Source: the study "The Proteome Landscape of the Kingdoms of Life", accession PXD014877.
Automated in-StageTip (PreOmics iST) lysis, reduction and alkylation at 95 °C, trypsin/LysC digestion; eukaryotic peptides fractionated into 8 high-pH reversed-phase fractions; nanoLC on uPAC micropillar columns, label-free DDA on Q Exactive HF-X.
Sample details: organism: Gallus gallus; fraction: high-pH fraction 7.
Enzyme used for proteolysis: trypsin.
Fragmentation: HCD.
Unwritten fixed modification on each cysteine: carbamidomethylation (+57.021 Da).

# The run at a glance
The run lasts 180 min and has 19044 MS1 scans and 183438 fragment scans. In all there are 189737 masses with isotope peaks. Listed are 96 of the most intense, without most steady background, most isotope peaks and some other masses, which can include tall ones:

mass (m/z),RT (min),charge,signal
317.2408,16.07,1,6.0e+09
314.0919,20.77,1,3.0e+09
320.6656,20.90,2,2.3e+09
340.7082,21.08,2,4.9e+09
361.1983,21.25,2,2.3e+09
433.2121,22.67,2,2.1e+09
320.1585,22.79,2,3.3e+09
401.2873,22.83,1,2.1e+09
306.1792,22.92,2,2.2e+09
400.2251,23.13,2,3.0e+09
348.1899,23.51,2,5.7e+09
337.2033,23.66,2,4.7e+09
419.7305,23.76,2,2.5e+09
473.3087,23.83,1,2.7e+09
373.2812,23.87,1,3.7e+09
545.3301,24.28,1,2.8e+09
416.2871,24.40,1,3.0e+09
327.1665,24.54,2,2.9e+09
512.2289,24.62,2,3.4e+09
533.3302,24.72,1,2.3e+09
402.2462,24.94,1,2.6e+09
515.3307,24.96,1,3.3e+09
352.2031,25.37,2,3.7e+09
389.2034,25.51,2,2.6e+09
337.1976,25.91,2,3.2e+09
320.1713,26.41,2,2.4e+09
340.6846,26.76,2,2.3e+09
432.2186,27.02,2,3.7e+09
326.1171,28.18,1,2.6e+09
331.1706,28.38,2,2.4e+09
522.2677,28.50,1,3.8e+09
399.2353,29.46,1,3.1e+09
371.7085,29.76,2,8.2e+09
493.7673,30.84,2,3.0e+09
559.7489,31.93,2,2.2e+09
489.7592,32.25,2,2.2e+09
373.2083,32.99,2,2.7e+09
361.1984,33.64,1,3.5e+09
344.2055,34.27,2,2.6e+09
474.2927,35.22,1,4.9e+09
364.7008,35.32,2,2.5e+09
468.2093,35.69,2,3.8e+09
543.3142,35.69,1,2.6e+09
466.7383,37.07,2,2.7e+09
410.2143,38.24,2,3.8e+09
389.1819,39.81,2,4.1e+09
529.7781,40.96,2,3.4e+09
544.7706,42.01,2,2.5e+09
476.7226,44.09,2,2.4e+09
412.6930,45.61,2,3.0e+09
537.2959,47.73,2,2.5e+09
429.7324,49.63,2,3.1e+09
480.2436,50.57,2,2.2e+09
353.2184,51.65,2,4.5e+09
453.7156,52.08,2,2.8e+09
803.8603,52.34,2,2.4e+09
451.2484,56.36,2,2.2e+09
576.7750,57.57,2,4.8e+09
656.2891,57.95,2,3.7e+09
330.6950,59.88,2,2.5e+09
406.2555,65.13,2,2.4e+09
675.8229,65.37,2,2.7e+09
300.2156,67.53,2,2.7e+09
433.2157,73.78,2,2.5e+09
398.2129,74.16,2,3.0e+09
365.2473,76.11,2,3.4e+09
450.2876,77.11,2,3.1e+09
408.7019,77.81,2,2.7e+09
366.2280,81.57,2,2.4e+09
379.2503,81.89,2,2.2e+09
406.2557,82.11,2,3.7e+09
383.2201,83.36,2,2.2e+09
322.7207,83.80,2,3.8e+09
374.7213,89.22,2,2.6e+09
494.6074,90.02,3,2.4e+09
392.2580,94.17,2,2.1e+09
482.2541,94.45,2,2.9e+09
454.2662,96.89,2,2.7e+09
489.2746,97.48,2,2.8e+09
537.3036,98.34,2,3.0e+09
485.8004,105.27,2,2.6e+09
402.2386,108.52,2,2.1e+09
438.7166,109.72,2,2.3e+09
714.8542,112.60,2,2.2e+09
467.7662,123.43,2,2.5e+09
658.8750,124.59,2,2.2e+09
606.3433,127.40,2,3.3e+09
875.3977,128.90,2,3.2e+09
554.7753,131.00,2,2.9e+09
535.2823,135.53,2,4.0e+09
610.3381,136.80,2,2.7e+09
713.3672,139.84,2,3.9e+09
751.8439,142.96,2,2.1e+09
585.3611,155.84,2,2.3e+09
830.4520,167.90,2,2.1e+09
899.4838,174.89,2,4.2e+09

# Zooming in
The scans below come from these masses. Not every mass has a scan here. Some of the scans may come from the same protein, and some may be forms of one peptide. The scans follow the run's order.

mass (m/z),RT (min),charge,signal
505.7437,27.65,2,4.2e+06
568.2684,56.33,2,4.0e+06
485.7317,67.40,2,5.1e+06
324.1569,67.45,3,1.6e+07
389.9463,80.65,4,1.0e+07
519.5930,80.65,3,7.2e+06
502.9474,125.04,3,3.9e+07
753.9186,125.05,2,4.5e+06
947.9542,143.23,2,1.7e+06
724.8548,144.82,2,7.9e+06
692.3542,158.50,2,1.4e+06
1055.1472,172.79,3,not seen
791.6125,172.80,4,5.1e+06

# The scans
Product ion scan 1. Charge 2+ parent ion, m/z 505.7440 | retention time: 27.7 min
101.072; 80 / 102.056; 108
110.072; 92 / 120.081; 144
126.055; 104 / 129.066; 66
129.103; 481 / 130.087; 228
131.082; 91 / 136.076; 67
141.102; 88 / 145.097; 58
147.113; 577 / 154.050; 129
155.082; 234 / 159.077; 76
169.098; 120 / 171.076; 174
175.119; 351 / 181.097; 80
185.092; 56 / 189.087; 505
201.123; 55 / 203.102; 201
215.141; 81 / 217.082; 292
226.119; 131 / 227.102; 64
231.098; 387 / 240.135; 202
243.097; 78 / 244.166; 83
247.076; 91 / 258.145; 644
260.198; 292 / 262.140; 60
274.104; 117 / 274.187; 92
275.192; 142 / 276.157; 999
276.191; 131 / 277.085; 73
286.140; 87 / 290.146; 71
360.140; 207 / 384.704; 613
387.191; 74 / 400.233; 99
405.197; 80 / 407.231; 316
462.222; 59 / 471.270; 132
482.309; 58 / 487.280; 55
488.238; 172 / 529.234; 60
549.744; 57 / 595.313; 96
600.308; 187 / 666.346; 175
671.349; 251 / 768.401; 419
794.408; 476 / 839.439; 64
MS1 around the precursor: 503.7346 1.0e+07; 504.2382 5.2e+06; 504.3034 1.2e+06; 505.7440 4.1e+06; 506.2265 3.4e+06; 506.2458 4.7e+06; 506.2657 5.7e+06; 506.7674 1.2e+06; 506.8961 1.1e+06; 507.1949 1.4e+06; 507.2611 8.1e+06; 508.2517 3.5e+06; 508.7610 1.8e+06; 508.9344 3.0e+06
Suggested sequence: SEGAASTPYK
Estimated probability: 99%
From: Palmitoyltransferase (ZDHHC8, Q2THW3)
Labelled peaks:
E immonium 102.06
y1-H2O 129.10
y1-NH3 130.09
Y immonium 136.08
y1 147.11
a2 189.09
b2 217.08
b3 274.10
int(STP) 286.14
y3 407.23
y9^2 462.22
y5 595.31
y6 666.35
y8 794.41
Another precursor seems to contribute: ATAPAEAPQR (2+, m/z 506.26): y1 175.12, y3 400.23, y4 471.27, y5 600.31, y6 671.35, y7 768.40, y8 839.44

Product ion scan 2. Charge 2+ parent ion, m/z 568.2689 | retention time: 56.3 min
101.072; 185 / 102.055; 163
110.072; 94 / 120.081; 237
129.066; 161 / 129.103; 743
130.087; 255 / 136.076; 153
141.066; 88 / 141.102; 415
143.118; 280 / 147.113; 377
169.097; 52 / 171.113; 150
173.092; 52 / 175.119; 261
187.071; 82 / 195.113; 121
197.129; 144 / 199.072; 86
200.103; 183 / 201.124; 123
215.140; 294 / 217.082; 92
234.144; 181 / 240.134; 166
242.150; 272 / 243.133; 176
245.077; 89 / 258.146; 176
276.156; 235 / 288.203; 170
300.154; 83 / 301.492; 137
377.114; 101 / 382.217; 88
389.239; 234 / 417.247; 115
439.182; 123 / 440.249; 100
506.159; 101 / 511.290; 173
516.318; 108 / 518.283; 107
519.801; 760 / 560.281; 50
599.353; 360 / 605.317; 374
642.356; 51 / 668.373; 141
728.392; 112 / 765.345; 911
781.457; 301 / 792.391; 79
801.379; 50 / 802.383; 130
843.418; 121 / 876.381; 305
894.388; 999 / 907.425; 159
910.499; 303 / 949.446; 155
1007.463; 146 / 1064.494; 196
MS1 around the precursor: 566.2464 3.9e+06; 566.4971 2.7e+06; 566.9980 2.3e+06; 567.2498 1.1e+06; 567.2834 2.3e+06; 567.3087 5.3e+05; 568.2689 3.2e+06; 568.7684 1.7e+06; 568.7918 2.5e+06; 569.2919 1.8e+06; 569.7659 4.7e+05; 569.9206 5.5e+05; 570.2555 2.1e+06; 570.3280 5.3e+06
Suggested sequence: AGLECSEIEK
Estimated probability: 99%
From: Kalirin (KALRN, A0A8V0ZC16)
Labelled peaks:
a2 101.07
E immonium 102.06
b2 129.07
y1-H2O 129.10
y1-NH3 130.09
y1 147.11
b3 242.15
y2-H2O 258.15
y2 276.16
int(GLE) 300.15
int(ECS) 377.11
y3 389.24
y7-NH3^2 439.18
int(ECSE) 506.16
y4 518.28
y5 605.32
y6 765.35
y7-H2O 876.38
y7 894.39
y8 1007.46
y9 1064.49

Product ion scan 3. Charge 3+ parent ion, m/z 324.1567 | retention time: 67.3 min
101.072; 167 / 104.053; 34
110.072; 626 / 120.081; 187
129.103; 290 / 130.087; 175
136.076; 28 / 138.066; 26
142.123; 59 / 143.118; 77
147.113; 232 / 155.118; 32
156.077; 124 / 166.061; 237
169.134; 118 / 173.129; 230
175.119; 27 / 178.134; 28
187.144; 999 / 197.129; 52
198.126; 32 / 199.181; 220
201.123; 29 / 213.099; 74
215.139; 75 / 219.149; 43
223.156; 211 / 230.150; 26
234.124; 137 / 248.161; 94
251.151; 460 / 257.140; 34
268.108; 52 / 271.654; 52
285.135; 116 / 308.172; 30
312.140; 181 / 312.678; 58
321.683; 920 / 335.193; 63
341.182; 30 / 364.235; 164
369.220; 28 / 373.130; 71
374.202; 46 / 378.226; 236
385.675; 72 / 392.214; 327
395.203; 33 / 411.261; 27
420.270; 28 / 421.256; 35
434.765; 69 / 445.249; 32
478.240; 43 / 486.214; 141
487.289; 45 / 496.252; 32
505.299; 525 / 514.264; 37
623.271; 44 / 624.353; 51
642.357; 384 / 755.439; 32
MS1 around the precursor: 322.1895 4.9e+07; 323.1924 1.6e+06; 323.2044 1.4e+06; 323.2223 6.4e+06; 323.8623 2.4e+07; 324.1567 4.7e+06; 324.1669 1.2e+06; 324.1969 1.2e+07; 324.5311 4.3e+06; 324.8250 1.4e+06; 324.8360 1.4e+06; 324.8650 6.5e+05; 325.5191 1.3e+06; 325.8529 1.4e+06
Suggested sequence: TVFHLCGH
Estimated probability: 95%
From: E3 ubiquitin-protein ligase (UBR1, A0A8V0ZM17)
Labelled peaks:
H immonium 110.07
F immonium 120.08
y1-H2O 138.07
y1 156.08
a2 173.13
b2 201.12
y2 213.10
b4-H2O^2 234.12
y5^2 312.14
y3 373.13
y6^2 385.68
y4 486.21
y5 623.27

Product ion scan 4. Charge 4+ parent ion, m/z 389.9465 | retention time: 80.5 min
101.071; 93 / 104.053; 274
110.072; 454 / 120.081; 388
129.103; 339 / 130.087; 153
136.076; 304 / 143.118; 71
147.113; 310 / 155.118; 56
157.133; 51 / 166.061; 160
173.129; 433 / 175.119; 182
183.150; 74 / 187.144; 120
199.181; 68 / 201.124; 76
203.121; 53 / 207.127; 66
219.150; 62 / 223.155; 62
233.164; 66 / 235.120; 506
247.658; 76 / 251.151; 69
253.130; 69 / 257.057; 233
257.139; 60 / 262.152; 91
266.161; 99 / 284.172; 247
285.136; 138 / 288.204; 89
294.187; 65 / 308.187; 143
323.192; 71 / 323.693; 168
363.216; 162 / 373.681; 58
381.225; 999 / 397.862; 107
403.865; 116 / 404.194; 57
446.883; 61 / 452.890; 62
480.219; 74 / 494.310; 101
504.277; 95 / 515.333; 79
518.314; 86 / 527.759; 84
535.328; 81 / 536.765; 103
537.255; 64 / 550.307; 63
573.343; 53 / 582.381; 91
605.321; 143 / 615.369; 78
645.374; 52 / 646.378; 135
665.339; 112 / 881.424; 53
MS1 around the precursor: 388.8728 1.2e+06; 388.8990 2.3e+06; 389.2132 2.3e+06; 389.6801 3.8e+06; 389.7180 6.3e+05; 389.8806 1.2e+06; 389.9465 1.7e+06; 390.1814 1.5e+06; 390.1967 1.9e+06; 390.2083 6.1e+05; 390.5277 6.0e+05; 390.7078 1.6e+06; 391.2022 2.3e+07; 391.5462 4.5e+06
Suggested sequence: TVFHLCGHTLESR
Estimated probability: 95%
From: E3 ubiquitin-protein ligase (UBR1, A0A8V0ZM17)
Labelled peaks:
H immonium 110.07
F immonium 120.08
a2 173.13
y1 175.12
b2 201.12
y2 262.15
y10^3 403.87
y11^3 452.89
y8^2 480.22
y4 504.28
y9-H2O^2 527.76
y9^2 536.77
y5 605.32

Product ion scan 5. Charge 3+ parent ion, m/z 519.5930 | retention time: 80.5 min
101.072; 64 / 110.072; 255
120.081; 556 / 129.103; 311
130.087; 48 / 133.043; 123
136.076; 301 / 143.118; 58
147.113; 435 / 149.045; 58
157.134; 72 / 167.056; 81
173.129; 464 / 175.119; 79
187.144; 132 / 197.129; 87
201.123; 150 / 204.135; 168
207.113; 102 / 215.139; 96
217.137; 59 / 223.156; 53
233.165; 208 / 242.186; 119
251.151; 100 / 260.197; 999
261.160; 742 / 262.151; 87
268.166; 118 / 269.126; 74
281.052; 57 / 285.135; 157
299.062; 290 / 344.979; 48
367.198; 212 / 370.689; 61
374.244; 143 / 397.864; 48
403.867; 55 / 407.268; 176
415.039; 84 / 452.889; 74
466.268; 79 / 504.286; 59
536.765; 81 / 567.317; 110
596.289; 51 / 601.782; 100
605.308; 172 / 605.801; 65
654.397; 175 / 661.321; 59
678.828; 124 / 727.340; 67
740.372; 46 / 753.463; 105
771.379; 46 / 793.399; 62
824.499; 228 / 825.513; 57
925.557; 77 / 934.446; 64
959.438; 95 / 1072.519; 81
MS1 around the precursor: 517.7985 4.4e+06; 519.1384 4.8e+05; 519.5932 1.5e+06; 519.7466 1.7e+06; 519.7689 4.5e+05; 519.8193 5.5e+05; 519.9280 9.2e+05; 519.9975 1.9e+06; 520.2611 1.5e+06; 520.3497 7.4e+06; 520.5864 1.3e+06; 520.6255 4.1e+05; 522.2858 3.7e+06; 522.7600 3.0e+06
The same neutral mass as scan 4, in a different charge state and at about the same time. Recurring here: that scan's b2, y1, y2, y9^2, y10^3 and y11^3.
Suggested sequence: TVFHLCGHTLESR
Estimated probability: 80%
From: E3 ubiquitin-protein ligase (UBR1, A0A8V0ZM17), if the peptide is right
Labelled peaks:
H immonium 110.07
F immonium 120.08
C(cam) immonium 133.04
a2 173.13
y1 175.12
b2 201.12
y2 262.15
y10^3 403.87
y11^3 452.89
y9^2 536.77
y10-H2O^2 596.29
y11^2 678.83
y8 959.44
y9 1072.52

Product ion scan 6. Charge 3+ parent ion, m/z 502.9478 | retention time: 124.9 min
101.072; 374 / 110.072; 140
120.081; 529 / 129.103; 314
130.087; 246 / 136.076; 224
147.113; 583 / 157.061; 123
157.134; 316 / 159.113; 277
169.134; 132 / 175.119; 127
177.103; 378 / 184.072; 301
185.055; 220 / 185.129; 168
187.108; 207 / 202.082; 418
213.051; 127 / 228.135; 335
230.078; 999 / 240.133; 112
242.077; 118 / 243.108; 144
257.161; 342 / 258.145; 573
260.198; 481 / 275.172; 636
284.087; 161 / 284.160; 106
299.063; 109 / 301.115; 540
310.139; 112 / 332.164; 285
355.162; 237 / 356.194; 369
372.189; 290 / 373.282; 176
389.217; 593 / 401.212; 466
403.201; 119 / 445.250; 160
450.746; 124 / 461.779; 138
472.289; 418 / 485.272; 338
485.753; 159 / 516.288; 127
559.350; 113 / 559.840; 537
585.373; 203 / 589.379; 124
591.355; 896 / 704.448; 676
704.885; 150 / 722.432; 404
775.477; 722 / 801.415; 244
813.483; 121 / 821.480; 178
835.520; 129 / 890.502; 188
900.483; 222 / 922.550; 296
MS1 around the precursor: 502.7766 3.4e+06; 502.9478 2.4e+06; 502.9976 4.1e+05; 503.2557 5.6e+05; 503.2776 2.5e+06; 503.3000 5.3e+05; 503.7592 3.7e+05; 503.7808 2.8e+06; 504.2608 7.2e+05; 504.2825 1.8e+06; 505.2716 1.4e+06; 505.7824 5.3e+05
Suggested sequence: VSSDPVSIHLPLSR
Estimated probability: 99%
From: E3 ubiquitin-protein ligase (UBR1, A0A8V0ZM17)
Labelled peaks:
H immonium 110.07
a2 159.11
y1 175.12
b2 187.11
y4-NH3^2 228.14
y8^2 461.78
y4 472.29
y10^2 559.84
y5 585.37
y6 722.43
y7 835.52
y8 922.55

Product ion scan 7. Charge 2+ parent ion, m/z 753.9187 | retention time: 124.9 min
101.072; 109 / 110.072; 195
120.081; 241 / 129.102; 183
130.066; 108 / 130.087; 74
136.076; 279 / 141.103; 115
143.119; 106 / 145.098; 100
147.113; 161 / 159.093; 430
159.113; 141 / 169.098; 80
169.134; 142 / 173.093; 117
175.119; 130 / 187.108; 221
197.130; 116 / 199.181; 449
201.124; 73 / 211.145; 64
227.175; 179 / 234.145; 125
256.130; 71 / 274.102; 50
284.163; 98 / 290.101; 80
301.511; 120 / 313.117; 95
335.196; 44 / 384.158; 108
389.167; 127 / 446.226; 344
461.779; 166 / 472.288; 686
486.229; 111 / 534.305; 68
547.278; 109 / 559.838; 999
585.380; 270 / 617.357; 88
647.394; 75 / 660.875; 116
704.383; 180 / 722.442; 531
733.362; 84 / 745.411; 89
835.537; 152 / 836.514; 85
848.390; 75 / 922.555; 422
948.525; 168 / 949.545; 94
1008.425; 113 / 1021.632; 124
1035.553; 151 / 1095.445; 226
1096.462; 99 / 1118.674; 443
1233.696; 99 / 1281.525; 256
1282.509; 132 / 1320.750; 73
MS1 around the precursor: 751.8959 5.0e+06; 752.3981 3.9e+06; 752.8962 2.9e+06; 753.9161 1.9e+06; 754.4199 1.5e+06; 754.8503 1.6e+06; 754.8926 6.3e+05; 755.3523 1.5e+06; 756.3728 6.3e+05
Same neutral mass as scan 6, in a different charge state and at about the same time. Shared peaks include scan 6's b2, y1, y4, y5, y6, y8, y8^2 and y10^2.
Suggested sequence: VSSDPVSIHLPLSR
Estimated probability: 99%
From: E3 ubiquitin-protein ligase (UBR1, A0A8V0ZM17)
Labelled peaks:
H immonium 110.07
a2 159.11
b2-H2O 169.10
int(PV-CO) 169.13
y1 175.12
b2 187.11
int(PV) 197.13
int(SI) 201.12
int(LP) 211.15
b3-H2O 256.13
int(PVS) 284.16
int(SSD) 290.10
b4 389.17
y8^2 461.78
y4 472.29
b5 486.23
int(PVSIH) 534.31
y10^2 559.84
y5 585.38
y11^2 617.36
int(PVSIHL) 647.39
y12^2 660.88
y13^2 704.38
y6 722.44
prec-NH3^2 745.41
y8 922.56
y9 1021.63
b10 1035.55
y10 1118.67
y11 1233.70
y12 1320.75
Another precursor seems to contribute: IIWSCDWTPDSK (2+, m/z 754.35): y1 147.11, b2 227.18, y2 234.15, y4 446.23, y5 547.28, y9 1095.45, y10 1281.53

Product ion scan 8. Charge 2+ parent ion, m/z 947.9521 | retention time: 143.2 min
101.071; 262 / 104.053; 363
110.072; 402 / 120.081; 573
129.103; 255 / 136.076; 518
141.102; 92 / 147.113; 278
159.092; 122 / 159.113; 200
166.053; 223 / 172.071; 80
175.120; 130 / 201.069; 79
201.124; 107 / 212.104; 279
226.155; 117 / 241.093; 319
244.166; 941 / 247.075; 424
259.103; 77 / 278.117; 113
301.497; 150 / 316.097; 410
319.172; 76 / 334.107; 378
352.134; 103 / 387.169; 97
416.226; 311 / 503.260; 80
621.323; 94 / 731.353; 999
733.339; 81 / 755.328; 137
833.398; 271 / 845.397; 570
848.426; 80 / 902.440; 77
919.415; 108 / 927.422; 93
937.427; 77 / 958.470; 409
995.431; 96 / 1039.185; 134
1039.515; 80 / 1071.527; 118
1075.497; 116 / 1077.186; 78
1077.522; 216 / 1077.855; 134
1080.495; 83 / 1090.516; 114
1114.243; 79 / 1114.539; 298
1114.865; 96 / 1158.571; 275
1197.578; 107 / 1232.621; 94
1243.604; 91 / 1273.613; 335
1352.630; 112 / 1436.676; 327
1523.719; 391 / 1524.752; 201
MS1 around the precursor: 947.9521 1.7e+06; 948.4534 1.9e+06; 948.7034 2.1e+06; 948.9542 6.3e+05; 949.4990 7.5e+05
Suggested sequence: NGSLSYDSLLNPMSPSGR
Estimated probability: 99%
From: Palmitoyltransferase (ZDHHC8, Q2THW3)
Labelled peaks:
M immonium 104.05
Y immonium 136.08
b2 172.07
y1 175.12
b3-H2O 241.09
b3 259.10
y3 319.17
y4 416.23
y5 503.26
y7 731.35
y8 845.40
b9-H2O 919.42
b9 937.43
y9 958.47
y11 1158.57
b12-H2O 1243.60
y12 1273.61
y13 1436.68
y14 1523.72

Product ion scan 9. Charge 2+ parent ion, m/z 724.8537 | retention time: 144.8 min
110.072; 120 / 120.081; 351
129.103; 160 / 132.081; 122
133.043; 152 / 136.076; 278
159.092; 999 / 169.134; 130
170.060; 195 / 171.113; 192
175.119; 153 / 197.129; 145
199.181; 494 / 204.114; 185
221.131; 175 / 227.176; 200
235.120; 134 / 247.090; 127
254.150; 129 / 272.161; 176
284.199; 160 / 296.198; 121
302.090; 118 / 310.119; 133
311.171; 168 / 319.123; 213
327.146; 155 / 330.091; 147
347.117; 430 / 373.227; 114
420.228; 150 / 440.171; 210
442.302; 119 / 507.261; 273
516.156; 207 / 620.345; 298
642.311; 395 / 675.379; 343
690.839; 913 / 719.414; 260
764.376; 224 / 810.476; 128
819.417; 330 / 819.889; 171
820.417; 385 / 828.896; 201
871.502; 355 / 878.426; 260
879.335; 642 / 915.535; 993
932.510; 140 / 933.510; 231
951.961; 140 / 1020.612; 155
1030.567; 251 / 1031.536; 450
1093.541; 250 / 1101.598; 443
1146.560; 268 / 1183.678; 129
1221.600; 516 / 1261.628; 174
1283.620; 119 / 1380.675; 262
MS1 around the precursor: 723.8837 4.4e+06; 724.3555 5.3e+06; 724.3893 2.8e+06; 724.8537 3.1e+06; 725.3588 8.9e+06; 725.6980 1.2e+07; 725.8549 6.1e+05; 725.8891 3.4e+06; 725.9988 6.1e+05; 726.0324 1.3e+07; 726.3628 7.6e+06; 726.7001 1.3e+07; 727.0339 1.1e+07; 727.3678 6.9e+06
Suggested sequence: WCADPVVLSCLK via the M+1 peak
Estimated probability: 90%
From: E3 ubiquitin-protein ligase (UBR1, A0A8V0ZM17)
Labelled peaks:
y1-H2O 129.10
C(cam) immonium 133.04
W immonium 159.09
int(PVV) 296.20
a2 319.12
b2 347.12
y3 420.23
y4 507.26
y5 620.35
y6 719.41
y8 915.54
y9 1030.57
y10 1101.60
y11 1261.63

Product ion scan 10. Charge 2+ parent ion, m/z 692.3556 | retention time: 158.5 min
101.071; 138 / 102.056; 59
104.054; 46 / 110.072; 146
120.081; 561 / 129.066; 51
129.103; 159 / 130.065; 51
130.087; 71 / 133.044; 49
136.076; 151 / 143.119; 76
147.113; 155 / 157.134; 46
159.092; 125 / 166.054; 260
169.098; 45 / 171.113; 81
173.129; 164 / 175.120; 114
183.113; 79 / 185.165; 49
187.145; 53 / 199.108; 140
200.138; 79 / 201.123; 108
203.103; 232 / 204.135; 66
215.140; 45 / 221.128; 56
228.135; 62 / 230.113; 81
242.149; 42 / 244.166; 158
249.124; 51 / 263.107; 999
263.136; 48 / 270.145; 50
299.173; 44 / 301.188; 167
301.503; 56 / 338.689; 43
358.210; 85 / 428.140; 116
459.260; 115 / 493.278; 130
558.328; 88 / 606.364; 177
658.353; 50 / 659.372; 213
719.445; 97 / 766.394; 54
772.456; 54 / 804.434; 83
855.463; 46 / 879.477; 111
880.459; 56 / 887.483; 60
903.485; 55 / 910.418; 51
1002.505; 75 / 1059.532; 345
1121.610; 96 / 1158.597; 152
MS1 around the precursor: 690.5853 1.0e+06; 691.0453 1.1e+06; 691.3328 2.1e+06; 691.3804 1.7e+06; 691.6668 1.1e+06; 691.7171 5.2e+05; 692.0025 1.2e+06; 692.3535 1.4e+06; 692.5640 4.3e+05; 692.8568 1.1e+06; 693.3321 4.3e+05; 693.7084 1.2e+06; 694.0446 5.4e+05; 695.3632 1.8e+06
Suggested sequence: EIIHLLCIEPM(+15.99)
Estimated probability: 98%
From: E3 ubiquitin-protein ligase (UBR1, A0A8V0ZM17)
Labelled peaks:
a1 102.06
M immonium 104.05
H immonium 110.07
C(cam) immonium 133.04
y1 166.05
y2-CH4SO 199.11
a2 215.14
y2 263.11
b4 493.28
b5 606.36
b6 719.45
b7 879.48
b9 1121.61

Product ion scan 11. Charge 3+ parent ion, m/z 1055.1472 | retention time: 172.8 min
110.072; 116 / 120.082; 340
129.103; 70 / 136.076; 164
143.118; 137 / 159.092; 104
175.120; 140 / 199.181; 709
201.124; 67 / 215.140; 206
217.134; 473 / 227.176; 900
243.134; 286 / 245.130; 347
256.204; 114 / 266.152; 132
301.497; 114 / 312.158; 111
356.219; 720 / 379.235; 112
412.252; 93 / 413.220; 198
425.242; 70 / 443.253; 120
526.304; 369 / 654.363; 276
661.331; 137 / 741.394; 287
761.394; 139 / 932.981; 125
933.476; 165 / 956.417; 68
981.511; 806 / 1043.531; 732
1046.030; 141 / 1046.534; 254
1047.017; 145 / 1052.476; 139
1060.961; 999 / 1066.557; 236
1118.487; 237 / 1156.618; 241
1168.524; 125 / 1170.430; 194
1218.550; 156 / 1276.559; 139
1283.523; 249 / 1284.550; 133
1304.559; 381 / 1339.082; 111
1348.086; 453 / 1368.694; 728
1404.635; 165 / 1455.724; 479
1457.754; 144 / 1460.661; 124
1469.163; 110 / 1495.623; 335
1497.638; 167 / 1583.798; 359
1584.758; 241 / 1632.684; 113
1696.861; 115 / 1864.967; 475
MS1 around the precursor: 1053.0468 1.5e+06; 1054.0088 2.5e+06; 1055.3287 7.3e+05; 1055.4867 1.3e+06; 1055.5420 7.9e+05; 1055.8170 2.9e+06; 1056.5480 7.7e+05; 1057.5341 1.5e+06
Suggested sequence: ILELSGDTVDPLFMHPDLPCGTHTGSCGH
Estimated probability: 90%
From: E3 ubiquitin-protein ligase (UBR1, A0A8V0ZM17)
Labelled peaks:
H immonium 110.07
F immonium 120.08
a2 199.18
int(LS) 201.12
int(LE-CO) 215.14
b2 227.18
int(LE) 243.13
int(VDP) 312.16
b3 356.22
int(VDPL) 425.24
int(LELS) 443.25
b10 1043.53
b19^2 1046.03
b19^2 M+1 1046.53
y19^2 1060.96
y20^2 1118.49
y11 1170.43
y22^2 1218.55
y12 1283.52
y24^2 1304.56
y25-H2O^2 1339.08
y25^2 1348.09
y26^2 1404.64
y27^2 1469.16
y14 1495.62
y15 1632.68

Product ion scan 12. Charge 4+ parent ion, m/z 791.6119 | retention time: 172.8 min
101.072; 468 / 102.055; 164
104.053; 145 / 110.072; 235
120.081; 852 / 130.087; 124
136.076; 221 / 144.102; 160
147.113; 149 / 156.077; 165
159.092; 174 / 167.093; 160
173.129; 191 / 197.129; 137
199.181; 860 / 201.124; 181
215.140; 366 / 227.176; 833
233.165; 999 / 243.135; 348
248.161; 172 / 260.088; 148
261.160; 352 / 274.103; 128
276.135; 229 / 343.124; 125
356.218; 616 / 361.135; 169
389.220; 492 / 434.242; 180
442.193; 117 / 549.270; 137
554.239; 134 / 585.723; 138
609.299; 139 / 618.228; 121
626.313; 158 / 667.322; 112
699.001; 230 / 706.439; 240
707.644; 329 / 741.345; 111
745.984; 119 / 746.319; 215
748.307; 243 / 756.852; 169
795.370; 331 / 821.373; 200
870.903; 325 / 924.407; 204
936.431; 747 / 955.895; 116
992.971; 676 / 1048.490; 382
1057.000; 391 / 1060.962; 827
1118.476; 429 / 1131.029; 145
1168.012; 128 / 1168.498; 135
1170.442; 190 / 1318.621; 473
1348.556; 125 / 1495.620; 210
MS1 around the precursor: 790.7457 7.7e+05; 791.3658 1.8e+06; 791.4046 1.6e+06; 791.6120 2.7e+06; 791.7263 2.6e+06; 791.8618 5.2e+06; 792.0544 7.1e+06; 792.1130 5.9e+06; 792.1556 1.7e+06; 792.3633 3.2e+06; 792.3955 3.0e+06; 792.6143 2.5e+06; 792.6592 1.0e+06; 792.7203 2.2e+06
The same neutral mass as scan 11, in a different charge state and at about the same time. Shared peaks include scan 11's b2, b3, y11, y14, y19^2 and y20^2.
Suggested sequence: ILELSGDTVDPLFMHPDLPCGTHTGSCGH
Estimated probability: 90%
From: E3 ubiquitin-protein ligase (UBR1, A0A8V0ZM17)
Labelled peaks:
E immonium 102.06
M immonium 104.05
H immonium 110.07
F immonium 120.08
y1 156.08
a2 199.18
b2 227.18
int(SGD) 260.09
int(GDT) 274.10
b3 356.22
int(SGDT) 361.14
y11^2 585.72
y6 618.23
int(PLFMH) 626.31
y19^3 707.64
y20^3 745.98
y20^3 M+1 746.32
y14^2 748.31
y17^2 955.90
y19^2 1060.96
y20^2 1118.48
y21^2 1168.01
y11 1170.44
y14 1495.62

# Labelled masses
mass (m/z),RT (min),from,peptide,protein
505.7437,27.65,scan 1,SEGAASTPYK,ZDHHC8
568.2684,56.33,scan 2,AGLECSEIEK,KALRN
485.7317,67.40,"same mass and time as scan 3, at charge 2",TVFHLCGH,UBR1
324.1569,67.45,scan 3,TVFHLCGH,UBR1
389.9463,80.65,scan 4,TVFHLCGHTLESR,UBR1
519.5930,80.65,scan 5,TVFHLCGHTLESR (uncertain),"UBR1, if the peptide is right"
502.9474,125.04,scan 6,VSSDPVSIHLPLSR,UBR1
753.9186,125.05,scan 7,VSSDPVSIHLPLSR,UBR1
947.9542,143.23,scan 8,NGSLSYDSLLNPMSPSGR,ZDHHC8
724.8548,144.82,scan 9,WCADPVVLSCLK via the M+1 peak,UBR1
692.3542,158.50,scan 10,EIIHLLCIEPM(+15.99),UBR1
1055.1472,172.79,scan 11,ILELSGDTVDPLFMHPDLPCGTHTGSCGH,UBR1
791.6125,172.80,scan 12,ILELSGDTVDPLFMHPDLPCGTHTGSCGH,UBR1

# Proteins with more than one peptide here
- Scans 1 and 8: 2 peptides of Palmitoyltransferase (ZDHHC8, Q2THW3). These scans cover residues 465-474 and 486-503 of its 788 residues.
- Scans 3, 4, 6, 7, 9, 10, 11 and 12: 6 peptides of E3 ubiquitin-protein ligase (UBR1, A0A8V0ZM17). These scans cover residues 588-600, 604-617, 775-785, 1143-1171 and 1580-1591 of its 1761 residues. Scan 5 may belong here too.